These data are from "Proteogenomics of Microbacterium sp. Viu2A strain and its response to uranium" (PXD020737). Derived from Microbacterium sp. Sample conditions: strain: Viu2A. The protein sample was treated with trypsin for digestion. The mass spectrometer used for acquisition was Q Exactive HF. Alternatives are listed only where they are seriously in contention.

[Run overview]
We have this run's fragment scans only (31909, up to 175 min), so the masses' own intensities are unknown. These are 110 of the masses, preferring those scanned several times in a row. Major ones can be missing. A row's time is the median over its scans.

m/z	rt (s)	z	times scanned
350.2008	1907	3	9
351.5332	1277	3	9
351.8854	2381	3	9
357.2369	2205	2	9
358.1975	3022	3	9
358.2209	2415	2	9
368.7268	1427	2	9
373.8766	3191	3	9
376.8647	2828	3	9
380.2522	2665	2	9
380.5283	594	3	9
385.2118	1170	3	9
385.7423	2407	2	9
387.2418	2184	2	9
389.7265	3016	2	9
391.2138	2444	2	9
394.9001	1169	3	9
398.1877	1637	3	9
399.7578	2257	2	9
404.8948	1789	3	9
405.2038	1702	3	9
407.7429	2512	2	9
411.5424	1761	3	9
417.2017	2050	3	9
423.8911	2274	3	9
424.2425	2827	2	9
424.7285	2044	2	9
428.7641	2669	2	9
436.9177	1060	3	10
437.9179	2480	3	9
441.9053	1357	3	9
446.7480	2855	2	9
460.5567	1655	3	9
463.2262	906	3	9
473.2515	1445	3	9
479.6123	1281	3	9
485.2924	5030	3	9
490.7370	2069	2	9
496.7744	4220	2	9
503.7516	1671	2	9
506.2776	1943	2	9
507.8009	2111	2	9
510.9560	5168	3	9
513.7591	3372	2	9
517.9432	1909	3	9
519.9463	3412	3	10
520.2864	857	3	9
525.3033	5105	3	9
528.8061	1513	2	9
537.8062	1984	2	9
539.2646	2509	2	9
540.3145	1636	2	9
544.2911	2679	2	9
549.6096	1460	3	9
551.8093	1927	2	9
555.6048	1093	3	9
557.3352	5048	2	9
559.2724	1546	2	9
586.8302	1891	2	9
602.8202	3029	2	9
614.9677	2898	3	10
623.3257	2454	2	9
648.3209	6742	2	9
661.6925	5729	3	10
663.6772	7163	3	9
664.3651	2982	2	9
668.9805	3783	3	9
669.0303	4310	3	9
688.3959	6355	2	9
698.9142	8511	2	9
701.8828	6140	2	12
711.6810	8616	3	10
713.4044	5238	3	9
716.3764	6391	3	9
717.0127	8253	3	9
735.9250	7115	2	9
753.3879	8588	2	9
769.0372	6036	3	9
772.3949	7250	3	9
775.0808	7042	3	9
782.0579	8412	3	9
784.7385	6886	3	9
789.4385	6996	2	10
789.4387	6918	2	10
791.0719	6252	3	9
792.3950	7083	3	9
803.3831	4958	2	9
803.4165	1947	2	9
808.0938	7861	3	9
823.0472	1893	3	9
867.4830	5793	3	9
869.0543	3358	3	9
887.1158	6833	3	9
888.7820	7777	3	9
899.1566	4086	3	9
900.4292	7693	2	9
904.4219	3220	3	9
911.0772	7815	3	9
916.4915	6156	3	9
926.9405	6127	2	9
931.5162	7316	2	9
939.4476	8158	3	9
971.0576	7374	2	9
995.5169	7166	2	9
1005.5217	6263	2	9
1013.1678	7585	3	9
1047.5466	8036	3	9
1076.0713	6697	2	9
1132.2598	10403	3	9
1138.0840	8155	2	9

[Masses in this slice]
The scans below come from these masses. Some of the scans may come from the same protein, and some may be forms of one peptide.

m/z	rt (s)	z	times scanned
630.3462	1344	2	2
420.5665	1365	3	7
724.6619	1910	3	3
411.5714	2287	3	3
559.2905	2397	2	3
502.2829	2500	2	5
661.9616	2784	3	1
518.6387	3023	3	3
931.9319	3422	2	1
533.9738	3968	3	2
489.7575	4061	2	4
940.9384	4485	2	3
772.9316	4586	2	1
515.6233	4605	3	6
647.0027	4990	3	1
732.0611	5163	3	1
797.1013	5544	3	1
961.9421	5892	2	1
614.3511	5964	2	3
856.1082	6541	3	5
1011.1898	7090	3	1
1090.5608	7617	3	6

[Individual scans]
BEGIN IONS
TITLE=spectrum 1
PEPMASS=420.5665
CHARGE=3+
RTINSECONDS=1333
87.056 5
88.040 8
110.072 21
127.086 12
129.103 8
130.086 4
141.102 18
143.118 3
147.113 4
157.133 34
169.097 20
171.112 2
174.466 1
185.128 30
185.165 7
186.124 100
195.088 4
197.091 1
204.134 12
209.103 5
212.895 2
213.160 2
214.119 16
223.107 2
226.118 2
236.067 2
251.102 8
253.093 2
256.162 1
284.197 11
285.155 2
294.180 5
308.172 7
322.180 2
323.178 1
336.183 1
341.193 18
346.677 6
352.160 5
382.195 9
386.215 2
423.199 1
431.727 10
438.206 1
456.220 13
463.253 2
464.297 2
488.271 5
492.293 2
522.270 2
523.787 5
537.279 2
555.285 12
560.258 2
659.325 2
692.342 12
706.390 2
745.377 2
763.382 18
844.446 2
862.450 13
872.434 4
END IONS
Marked peaks: 186.12 a2, 157.13 AI-CO internal, 185.13 AI internal, 110.07 imm H, 763.38 y7, 341.19 y3, 214.12 b2, 862.45 y8, 456.22 y4, 692.34 y6, 204.13 y2, 555.29 y5, 284.20 VAI internal, 431.73 y8^2, 382.20 y7^2, 129.10 y1-H2O, 88.04 imm D, 308.17 VAH internal, 185.17 IV-CO internal, 346.68 y6^2, 87.06 a1, 523.79 y10^2, 352.16 HVD internal, 488.27 y9^2, 209.10 AH internal, 130.09 y1-NH3, 147.11 y1, 195.09 HG internal, 143.12 VA-CO internal, 537.28 y5-H2O, 745.38 y7-H2O, 213.16 IV internal, 844.45 y8-H2O, 285.16 b3, 253.09 DH internal, 171.11 VA internal, 423.20 AHVD internal, 438.21 y4-H2O, 197.09 b2-NH3
Interpretation: NVAIVAHVDHGK, confident, 99%

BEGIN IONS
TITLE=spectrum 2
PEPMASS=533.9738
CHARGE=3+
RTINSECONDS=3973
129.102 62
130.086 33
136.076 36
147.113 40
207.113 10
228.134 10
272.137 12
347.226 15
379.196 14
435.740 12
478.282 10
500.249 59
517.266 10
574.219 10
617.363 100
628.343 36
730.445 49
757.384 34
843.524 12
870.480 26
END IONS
Marked peaks: 617.36 y6, 129.10 y1-H2O, 500.25 b4, 730.45 y7, 147.11 y1, 628.34 b5, 757.38 b6, 130.09 y1-NH3, 870.48 b7, 347.23 y3, 379.20 b6^2, 843.52 y8, 435.74 b7^2, 272.14 b2, 478.28 y9-NH3^2
Interpretation: DRLDKELIGNVSLK, confident, 99%

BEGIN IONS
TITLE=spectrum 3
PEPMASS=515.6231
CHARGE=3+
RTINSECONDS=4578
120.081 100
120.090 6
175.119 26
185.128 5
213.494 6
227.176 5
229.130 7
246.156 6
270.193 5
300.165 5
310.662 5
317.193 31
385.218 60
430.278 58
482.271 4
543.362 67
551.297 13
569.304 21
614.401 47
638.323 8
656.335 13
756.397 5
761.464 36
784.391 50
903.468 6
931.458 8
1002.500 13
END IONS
Marked peaks: 120.08 imm F, 543.36 y5, 385.22 b3, 430.28 y4, 784.39 b7, 614.40 y6, 761.46 y7, 317.19 y3, 175.12 y1, 569.30 b5, 656.34 b6, 551.30 b5-H2O, 1002.50 b9, 931.46 b8, 638.32 b6-H2O, 229.13 y2-NH3, 903.47 a8, 246.16 y2, 300.17 y3-NH3, 270.19 b2, 227.18 LI internal, 756.40 a7, 185.13 AL internal, 482.27 b4
Interpretation: RLDPSSQFALIAAR, confident, 99%

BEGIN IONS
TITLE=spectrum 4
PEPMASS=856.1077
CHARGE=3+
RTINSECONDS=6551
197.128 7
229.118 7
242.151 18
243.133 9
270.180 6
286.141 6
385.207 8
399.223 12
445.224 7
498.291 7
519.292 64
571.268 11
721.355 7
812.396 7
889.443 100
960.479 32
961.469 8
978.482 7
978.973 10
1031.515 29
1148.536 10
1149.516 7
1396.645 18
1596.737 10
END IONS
Marked peaks: 1396.65 y12, 399.22 b4, 1148.54 y10, 1596.74 y14, 498.29 b5, 978.48 y17^2, 270.18 b3
Interpretation: IGVEVLPVYTVTFSNHTGYGAWR, fairly confident, 90%

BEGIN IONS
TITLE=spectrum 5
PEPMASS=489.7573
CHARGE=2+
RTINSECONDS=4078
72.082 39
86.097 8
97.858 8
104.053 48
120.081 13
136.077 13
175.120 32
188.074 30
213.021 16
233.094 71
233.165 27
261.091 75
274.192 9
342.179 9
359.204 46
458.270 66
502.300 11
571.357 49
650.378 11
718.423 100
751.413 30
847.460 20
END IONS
Marked peaks: 718.42 y6, 261.09 b2, 233.09 a2, 458.27 y4, 571.36 y5, 104.05 imm M, 359.20 y3, 72.08 imm V, 175.12 y1, 847.46 y7, 120.08 imm F, 342.18 y3-NH3, 86.10 imm L/I
Interpretation: MEFIVPSR, confident, 99%

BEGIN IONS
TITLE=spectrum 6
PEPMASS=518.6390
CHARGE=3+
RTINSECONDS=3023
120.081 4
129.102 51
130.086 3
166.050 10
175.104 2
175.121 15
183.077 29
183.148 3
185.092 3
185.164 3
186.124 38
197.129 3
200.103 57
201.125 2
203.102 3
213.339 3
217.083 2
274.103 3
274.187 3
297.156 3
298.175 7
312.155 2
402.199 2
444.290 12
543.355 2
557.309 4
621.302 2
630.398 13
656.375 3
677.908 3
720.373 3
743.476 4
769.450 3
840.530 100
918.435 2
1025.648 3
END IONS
Marked peaks: 840.53 y8, 200.10 b2, 186.12 GK internal, 183.08 b2-NH3, 175.12 y1, 630.40 y6, 444.29 y4, 298.18 PLS internal, 743.48 y7, 1025.65 y10, 274.19 y2, 677.91 y13^2, 274.10 SEG internal, 217.08 SE internal, 543.36 y5, 402.20 SEGK internal, 201.13 IS internal
Interpretation: AQISEGKPLSVAVVR, confident, 99%

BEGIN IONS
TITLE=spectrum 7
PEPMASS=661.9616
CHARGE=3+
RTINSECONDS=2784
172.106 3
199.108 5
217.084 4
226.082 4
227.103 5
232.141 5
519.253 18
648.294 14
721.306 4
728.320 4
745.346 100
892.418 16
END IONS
Marked peaks: 745.35 y7, 519.25 y5, 892.42 y8, 648.29 y6, 199.11 PE-CO internal, 232.14 y2, 227.10 PE internal, 728.32 y7-NH3, 217.08 b2
Interpretation: TDKNFDENQFPESAEGR, fairly confident, 90%

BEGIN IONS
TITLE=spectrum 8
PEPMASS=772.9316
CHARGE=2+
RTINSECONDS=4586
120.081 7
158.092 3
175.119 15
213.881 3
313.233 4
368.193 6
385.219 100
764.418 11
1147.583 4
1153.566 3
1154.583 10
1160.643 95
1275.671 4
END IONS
Marked peaks: 385.22 b3, 1160.64 y11, 175.12 y1, 764.42 parent-NH3^2, 120.08 imm F, 368.19 b3-NH3, 1275.67 y12, 158.09 y1-NH3
Interpretation: RLDPSSQFALIAAR, tentative, 60%

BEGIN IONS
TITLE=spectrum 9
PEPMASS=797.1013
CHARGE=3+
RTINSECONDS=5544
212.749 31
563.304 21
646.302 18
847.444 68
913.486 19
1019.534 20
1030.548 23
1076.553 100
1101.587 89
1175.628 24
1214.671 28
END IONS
Marked peaks: 1076.55 y11, 1101.59 b11, 847.44 y8, 1214.67 b12, 1175.63 y12, 1030.55 b10, 563.30 y5, 1019.53 y10, 913.49 b9-H2O
Interpretation: TRISESGLSVAIVGATGQVGTVMR, fairly confident, 90%

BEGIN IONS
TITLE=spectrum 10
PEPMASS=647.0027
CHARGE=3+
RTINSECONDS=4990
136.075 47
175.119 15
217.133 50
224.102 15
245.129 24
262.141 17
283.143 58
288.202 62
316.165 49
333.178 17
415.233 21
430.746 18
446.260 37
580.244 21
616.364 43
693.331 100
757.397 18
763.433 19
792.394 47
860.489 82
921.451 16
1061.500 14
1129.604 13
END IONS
Marked peaks: 693.33 b7, 860.49 y8, 217.13 PF-CO internal, 316.17 PFA internal, 792.39 b8, 616.36 y6, 446.26 y4, 245.13 PF internal, 415.23 PFAV internal, 580.24 b6, 763.43 y7, 757.40 y15-H2O^2, 430.75 y8^2, 333.18 y3, 262.14 y2, 921.45 b9, 1061.50 b11-H2O, 1129.60 y11-H2O
Interpretation: AAQHGDLVEGTPFAVIADK, confident, 99%

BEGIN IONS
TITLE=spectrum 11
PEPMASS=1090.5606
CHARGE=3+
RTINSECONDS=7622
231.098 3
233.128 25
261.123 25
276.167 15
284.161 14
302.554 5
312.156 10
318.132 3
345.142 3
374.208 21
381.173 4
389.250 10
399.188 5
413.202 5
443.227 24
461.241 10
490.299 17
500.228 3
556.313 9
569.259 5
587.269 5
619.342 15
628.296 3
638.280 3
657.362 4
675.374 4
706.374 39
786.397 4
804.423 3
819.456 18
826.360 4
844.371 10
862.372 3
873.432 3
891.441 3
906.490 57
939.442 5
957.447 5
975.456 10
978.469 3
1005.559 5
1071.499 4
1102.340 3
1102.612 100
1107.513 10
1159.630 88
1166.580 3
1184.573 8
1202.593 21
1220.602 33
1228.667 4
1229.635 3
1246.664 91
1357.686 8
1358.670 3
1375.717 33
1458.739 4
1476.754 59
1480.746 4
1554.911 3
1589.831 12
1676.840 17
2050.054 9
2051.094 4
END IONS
Marked peaks: 1102.61 y10, 1246.66 y12, 1159.63 y11, 1476.75 y14, 906.49 y8, 706.37 y6, 1220.60 b12, 1375.72 y13, 233.13 PY-CO internal, 261.12 PY internal, 1202.59 b12-H2O, 374.21 LPY internal, 819.46 y7, 490.30 y4, 276.17 y2, 619.34 y5, 284.16 PVS internal, 1589.83 y15, 312.16 b3-H2O, 461.24 PYLS internal, 1107.51 b11, 975.46 b10-H2O, 389.25 y3, 1357.69 y13-H2O, 399.19 b4-H2O, 1005.56 y9, 587.27 b6-H2O, 675.37 PYLSLT internal, 1458.74 y14-H2O, 318.13 TES internal, 862.37 b9-H2O, 231.10 TE internal, 1229.64 y12-NH3, 1358.67 y13-NH3
Interpretation: ELSSSTSTSINLPYLSLTESGPVSLSETITR, confident, 99%

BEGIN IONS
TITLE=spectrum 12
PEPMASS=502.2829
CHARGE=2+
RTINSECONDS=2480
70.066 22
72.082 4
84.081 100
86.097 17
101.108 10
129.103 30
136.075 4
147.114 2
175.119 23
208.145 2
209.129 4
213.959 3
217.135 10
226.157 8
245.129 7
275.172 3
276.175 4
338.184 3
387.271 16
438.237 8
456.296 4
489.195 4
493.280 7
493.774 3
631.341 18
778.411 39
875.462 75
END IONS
Marked peaks: 84.08 imm K-NH3, 875.46 y7, 778.41 y6, 175.12 y1, 70.07 imm P, 631.34 y5, 86.10 imm L/I, 387.27 y3, 101.11 a1, 217.14 PF-CO internal, 438.24 y7^2, 226.16 b2, 493.28 parent-H2O^2, 245.13 PF internal, 209.13 b2-NH3, 72.08 imm V, 489.20 PFED internal, 493.77 parent-NH3^2, 208.15 b2-H2O
Interpretation: KPFEDVIR, confident, 99%

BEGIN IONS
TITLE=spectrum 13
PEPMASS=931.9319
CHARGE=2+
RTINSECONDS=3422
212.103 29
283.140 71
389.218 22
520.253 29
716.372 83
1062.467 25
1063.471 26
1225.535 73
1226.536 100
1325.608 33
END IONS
Marked peaks: 1226.54 b12-H2O, 716.37 y7, 1225.54 y11, 283.14 ANP internal, 1325.61 b13-H2O, 212.10 NP internal, 520.25 y5, 1063.47 y10 iso1, 1062.47 y10, 389.22 y4
Interpretation: AANPNAVYAC[Carbamidomethyl]DPVMGNAK, fairly confident, 90%

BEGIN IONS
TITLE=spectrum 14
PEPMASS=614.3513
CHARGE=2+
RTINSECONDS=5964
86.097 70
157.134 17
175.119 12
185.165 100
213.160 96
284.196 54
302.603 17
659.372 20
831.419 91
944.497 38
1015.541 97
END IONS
Marked peaks: 185.17 a2, 1015.54 y9, 213.16 b2, 831.42 y7, 86.10 imm L/I, 284.20 b3, 944.50 y8, 659.37 y5, 175.12 y1
Interpretation: VLAIGDLLEER, confident, 99%

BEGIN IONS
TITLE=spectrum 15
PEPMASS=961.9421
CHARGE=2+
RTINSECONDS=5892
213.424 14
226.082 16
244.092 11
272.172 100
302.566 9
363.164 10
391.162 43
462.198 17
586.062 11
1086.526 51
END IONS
Marked peaks: 272.17 y2, 1086.53 y9, 391.16 b3, 462.20 b4, 226.08 b2-H2O, 244.09 b2, 363.16 a3
Interpretation: [Acetyl]-SNFAFNNPAFQQQDPR, fairly confident, 90%

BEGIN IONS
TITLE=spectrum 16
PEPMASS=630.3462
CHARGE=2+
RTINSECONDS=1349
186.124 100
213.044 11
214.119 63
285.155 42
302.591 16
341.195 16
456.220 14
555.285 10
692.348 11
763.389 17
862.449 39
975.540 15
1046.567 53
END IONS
The same neutral mass as scan 1, at another charge and at about the same time. Recurring here: scan 1's b2, b3, y3, y4, y5, y6, y7 and y8.
Marked peaks: 186.12 a2, 214.12 b2, 1046.57 y10, 285.16 b3, 862.45 y8, 763.39 y7, 341.20 y3, 975.54 y9, 456.22 y4, 692.35 y6, 555.29 y5
Interpretation: NVAIVAHVDHGK, confident, 99%

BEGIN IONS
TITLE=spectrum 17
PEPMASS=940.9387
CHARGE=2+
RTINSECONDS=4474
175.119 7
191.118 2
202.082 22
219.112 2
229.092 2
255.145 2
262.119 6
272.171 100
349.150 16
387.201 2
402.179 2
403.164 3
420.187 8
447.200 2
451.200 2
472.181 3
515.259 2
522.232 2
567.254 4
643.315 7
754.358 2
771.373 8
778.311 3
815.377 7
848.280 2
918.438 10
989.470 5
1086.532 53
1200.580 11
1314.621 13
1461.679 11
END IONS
Relative to scan 15, the neutral mass is about 42.01 Da lighter. Shared peaks include scan 15's y2 and y9. Shifted by that mass: that scan's b2 to 202.08, b3 to 349.15, b4 to 420.19.
Marked peaks: 272.17 y2, 1086.53 y9, 202.08 b2, 349.15 b3, 1314.62 y11, 1461.68 y12, 1200.58 y10, 918.44 y7, 420.19 b4, 771.37 y6, 175.12 y1, 643.32 y5, 262.12 NF internal, 989.47 y8, 567.25 b5, 403.16 b4-NH3, 778.31 b7-NH3, 387.20 y3, 219.11 FA internal, 402.18 b4-H2O, 229.09 NN internal, 255.15 y2-NH3, 191.12 FA-CO internal, 515.26 y4, 447.20 AFNN internal
Interpretation: SNFAFNNPAFQQQDPR, confident, 99%

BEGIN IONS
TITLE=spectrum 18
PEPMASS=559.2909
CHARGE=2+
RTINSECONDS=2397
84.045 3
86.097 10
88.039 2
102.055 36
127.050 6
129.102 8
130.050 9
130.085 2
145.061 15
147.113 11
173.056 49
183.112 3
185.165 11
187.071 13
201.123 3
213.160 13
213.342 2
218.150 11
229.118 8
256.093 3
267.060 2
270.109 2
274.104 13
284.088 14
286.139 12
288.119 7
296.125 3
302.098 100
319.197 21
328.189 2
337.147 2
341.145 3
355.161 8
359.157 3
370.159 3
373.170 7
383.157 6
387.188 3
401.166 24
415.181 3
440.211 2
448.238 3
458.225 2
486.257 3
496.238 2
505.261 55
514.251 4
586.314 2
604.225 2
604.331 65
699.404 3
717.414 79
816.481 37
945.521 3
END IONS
Marked peaks: 302.10 b3, 717.41 y7, 604.33 y6, 505.26 y5, 173.06 b2, 816.48 y8, 102.06 imm E, 401.17 b4, 319.20 y3, 145.06 a2, 284.09 b3-H2O, 187.07 GE internal, 213.16 VL internal, 274.10 a3, 286.14 GEV internal, 218.15 y2, 185.17 VL-CO internal, 147.11 y1, 86.10 imm L/I, 229.12 EV internal, 129.10 y1-H2O, 288.12 GET internal, 373.17 a4, 383.16 b4-H2O, 514.25 b5, 84.05 imm E-H2O, 201.12 y2-NH3, 699.40 y7-H2O, 486.26 a5, 359.16 GETA internal, 448.24 y4, 387.19 VGET internal, 945.52 y9, 130.09 y1-NH3, 270.11 GET-H2O internal, 586.31 y6-H2O, 496.24 b5-H2O, 88.04 a1
Interpretation: DGEVLVGETAK, confident, 99%

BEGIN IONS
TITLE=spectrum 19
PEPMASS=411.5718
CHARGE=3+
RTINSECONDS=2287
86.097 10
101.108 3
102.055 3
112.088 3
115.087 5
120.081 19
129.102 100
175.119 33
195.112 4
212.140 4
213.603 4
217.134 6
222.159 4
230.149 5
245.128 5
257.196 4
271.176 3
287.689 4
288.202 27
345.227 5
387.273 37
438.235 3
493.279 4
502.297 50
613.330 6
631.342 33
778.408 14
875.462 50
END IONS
Against scan 12, the neutral mass is about 229.14 Da heavier. Shared peaks include that scan's y1, y3, y5, y6, y7 and y7^2.
Marked peaks: 502.30 y4, 875.46 y7, 387.27 y3, 175.12 y1, 631.34 y5, 288.20 y2, 120.08 imm F, 778.41 y6, 86.10 imm L/I, 217.13 PF-CO internal, 613.33 y5-H2O, 230.15 b2, 245.13 PF internal, 257.20 KK internal, 493.28 y8-H2O^2, 212.14 b2-H2O, 102.06 imm E, 101.11 imm K, 438.24 y7^2, 271.18 y2-NH3, 112.09 imm R-NH3
Interpretation: TKKPFEDVIR, confident, 98%

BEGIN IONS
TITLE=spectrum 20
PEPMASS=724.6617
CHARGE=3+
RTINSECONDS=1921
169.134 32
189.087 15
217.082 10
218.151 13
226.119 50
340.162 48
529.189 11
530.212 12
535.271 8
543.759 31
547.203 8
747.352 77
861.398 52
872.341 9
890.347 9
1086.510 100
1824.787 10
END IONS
Marked peaks: 1086.51 y10, 747.35 y7, 861.40 y8, 226.12 PQ internal, 340.16 PQN internal, 543.76 y10^2, 189.09 a2, 218.15 y2, 530.21 PDSTE internal, 529.19 b6-H2O, 217.08 b2, 872.34 b10-H2O, 890.35 b10, 535.27 y5, 547.20 b6
Interpretation: SEGSDAQASGPVPQNPDSTEAK, fairly confident, 90%

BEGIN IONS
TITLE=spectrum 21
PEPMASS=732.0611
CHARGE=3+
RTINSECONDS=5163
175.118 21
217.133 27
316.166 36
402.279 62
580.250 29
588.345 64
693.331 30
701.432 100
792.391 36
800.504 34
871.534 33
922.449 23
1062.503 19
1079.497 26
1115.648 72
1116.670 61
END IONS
Compared with scan 10, this peptide measures about 255.18 Da heavier. Recurring here: that scan's b6, b7 and b8. Moved by the same mass: that scan's y3 to 588.35 (y5 here), y4 to 701.43 (y6 here), y6 to 871.53 (y8 here), y8 to 1115.65 (y10 here).
Marked peaks: 701.43 y6, 1115.65 y10, 588.35 y5, 402.28 y3, 792.39 b8, 316.17 PFA internal, 800.50 y7, 871.53 y8, 693.33 b7, 580.25 b6, 1079.50 b11, 175.12 y1, 1062.50 b11-NH3
Interpretation: AAQHGDLVEGTPFAVIADKVR, confident, 99%

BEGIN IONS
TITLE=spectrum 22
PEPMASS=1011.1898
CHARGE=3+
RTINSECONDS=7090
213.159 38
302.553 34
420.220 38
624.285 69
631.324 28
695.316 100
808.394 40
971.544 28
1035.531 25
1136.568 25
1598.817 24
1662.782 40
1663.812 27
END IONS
Marked peaks: 695.32 y7, 624.29 y6, 808.39 y8, 1662.78 y15, 213.16 b2, 420.22 y4, 1035.53 y10, 1136.57 y11
Interpretation: IVVTGIGATSAIGGTAPENWTNLLAGM[Oxidation]SGTR, fairly confident, 90%

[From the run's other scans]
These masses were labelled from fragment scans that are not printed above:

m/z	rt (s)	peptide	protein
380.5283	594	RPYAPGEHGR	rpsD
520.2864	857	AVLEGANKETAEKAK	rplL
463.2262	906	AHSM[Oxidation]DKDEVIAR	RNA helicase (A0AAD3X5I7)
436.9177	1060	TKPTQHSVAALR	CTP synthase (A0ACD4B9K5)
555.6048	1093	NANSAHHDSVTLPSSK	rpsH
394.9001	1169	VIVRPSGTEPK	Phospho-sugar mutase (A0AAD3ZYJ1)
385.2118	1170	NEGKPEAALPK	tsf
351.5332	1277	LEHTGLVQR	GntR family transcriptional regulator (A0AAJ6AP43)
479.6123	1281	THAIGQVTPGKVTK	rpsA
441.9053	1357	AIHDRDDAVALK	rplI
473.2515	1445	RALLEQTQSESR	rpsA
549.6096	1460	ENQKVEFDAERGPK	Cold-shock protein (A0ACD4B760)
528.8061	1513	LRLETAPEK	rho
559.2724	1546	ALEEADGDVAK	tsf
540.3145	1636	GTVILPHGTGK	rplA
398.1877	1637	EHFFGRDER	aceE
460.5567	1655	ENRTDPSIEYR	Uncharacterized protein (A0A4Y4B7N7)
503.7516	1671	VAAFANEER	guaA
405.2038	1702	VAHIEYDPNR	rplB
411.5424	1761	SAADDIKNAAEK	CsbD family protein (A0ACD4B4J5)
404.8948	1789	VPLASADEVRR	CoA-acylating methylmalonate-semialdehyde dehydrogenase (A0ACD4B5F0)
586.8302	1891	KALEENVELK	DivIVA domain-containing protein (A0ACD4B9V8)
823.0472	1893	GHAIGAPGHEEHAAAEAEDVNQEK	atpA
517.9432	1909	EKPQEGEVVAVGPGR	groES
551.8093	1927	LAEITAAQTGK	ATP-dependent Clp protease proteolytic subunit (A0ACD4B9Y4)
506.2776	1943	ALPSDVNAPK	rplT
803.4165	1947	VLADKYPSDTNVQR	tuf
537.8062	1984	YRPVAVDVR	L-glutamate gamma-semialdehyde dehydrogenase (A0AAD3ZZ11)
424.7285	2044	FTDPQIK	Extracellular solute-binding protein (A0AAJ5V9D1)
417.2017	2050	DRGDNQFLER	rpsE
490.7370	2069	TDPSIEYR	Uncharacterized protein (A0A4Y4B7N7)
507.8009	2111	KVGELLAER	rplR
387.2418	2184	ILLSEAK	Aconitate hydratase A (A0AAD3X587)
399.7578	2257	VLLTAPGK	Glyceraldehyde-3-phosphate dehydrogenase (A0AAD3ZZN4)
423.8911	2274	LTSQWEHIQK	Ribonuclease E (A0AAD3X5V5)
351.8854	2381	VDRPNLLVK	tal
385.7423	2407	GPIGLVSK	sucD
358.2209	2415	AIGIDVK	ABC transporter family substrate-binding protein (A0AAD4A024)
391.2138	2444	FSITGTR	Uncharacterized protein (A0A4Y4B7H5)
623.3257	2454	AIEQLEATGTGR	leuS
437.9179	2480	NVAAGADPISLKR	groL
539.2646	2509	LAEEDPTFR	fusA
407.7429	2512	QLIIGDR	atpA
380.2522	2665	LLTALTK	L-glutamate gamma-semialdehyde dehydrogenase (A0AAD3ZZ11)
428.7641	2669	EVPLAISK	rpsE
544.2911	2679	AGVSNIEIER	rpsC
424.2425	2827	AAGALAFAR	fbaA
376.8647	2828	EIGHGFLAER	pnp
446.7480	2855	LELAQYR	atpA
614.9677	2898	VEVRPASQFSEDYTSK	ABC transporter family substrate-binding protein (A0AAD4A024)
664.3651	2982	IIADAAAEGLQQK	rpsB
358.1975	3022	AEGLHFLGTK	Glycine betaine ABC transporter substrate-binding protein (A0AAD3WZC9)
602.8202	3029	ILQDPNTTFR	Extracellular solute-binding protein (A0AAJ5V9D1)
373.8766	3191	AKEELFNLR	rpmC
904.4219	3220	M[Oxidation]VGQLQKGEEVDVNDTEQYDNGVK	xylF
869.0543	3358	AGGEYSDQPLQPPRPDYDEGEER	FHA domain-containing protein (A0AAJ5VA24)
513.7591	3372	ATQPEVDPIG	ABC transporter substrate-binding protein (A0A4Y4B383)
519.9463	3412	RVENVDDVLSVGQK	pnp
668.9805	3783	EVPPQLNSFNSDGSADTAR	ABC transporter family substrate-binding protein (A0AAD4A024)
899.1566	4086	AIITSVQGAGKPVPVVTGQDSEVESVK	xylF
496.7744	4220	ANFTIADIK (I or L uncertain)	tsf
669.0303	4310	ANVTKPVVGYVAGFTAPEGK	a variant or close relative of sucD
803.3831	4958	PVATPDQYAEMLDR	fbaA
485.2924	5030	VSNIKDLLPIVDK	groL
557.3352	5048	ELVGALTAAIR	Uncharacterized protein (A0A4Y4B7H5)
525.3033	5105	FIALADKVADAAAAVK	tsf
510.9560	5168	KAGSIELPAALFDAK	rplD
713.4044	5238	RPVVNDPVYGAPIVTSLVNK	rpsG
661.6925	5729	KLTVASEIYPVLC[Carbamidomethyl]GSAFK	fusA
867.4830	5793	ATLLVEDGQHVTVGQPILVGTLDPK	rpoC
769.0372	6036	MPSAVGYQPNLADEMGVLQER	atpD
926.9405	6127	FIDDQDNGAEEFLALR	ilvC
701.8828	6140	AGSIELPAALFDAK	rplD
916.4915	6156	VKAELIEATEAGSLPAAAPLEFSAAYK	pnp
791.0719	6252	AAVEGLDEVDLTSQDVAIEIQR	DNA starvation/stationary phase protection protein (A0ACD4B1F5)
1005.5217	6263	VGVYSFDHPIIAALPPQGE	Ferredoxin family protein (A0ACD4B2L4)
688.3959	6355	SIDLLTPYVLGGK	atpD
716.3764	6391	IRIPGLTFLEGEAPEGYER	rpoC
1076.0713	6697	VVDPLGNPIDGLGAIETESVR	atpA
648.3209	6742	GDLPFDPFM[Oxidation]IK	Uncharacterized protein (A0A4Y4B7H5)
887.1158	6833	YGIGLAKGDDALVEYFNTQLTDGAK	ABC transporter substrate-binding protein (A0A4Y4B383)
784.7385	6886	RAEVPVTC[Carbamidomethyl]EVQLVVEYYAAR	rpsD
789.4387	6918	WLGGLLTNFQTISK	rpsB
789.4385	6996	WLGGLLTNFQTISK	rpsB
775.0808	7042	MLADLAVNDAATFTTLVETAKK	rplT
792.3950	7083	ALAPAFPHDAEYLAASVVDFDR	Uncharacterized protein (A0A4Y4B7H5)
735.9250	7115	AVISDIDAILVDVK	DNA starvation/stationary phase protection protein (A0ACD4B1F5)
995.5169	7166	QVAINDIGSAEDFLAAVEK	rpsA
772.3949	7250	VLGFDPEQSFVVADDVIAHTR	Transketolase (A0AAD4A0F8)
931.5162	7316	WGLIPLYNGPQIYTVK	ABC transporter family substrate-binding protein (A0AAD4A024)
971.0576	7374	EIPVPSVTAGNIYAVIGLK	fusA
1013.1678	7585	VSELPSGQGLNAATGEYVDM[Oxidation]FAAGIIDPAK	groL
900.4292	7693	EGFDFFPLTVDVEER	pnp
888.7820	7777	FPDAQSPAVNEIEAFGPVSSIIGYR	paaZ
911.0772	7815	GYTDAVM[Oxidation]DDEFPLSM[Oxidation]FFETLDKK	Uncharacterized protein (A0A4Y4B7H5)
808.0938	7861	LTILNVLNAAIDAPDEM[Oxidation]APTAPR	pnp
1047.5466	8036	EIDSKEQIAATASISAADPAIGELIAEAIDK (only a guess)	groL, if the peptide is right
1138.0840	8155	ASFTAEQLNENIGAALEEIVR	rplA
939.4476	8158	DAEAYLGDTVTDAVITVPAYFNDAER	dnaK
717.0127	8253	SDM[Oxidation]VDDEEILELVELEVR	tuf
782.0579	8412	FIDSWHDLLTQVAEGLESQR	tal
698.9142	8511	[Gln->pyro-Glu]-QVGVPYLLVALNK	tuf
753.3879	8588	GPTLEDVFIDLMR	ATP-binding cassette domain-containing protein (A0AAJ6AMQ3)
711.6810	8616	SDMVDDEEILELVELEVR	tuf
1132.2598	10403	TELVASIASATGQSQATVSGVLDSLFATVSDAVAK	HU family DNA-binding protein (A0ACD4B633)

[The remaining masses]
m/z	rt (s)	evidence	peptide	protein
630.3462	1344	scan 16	NVAIVAHVDHGK	typA
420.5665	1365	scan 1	NVAIVAHVDHGK	typA
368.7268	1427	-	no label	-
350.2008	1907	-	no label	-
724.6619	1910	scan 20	SEGSDAQASGPVPQNPDSTEAK	grpE
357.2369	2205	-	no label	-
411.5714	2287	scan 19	TKKPFEDVIR	dnaK
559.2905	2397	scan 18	DGEVLVGETAK	dnaK
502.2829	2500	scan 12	KPFEDVIR	dnaK
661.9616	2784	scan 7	TDKNFDENQFPESAEGR	grpE
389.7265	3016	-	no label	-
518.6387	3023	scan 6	AQISEGKPLSVAVVR	SseB protein N-terminal domain-containing protein (A0A4Y4B6M8)
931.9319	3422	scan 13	AANPNAVYAC[Carbamidomethyl]DPVMGNAK	pdxY
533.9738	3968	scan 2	DRLDKELIGNVSLK	typA
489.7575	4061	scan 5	MEFIVPSR	typA
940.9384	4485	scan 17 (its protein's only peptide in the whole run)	SNFAFNNPAFQQQDPR	Bax inhibitor-1/YccA family protein (A0AAJ5VCX9) (rests on one peptide)
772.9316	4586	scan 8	RLDPSSQFALIAAR (uncertain)	3-oxoacyl-[acyl-carrier-protein] synthase 2 (A0A4Y4B8S5), if the peptide is right
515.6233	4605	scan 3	RLDPSSQFALIAAR	3-oxoacyl-[acyl-carrier-protein] synthase 2 (A0A4Y4B8S5)
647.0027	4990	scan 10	AAQHGDLVEGTPFAVIADK	grpE
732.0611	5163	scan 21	AAQHGDLVEGTPFAVIADKVR	grpE
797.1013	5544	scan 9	TRISESGLSVAIVGATGQVGTVMR	asd
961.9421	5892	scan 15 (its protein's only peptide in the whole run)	[Acetyl]-SNFAFNNPAFQQQDPR	Bax inhibitor-1/YccA family protein (A0AAJ5VCX9) (rests on one peptide)
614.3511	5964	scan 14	VLAIGDLLEER	Oxidoreductase (A0A4Y4B4Y4)
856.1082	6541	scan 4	IGVEVLPVYTVTFSNHTGYGAWR	pdxY
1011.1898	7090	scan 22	IVVTGIGATSAIGGTAPENWTNLLAGM[Oxidation]SGTR	3-oxoacyl-[acyl-carrier-protein] synthase 2 (A0A4Y4B8S5)
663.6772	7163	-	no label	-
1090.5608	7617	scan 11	ELSSSTSTSINLPYLSLTESGPVSLSETITR	dnaK

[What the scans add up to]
- Scans 1, 2, 5 and 16: 3 peptides of Translational GTPase TypA (typA, A0ACD4B2Q7, Microbacterium maritypicum). These scans cover residues 11-22, 360-373 and 466-473 of its 637 residues.
- Scans 3 and 22: 2 peptides of 3-oxoacyl-[acyl-carrier-protein] synthase 2 (F6W70_09200, A0A4Y4B8S5, Microbacterium maritypicum). These scans cover residues 5-35 and 70-83 of its 412 residues. Scan 8 may belong here too.
- Scans 4 and 13: 2 peptides of pyridoxal kinase (pdxY, A0AAJ6ARE8, Microbacterium maritypicum). These scans cover residues 27-49 and 100-117 of its 283 residues.
- Scans 7, 10, 20 and 21: 4 peptides of Protein GrpE (grpE, A0AAJ5VAQ6, Microbacterium maritypicum). These scans cover residues 2-40 and 131-151 of its 217 residues.
- Scans 11, 12, 18 and 19: 4 peptides of Molecular chaperone DnaK (dnaK, A0ACD4B5A9, Microbacterium maritypicum). These scans cover residues 45-55, 248-278 and 292-301 of its 621 residues.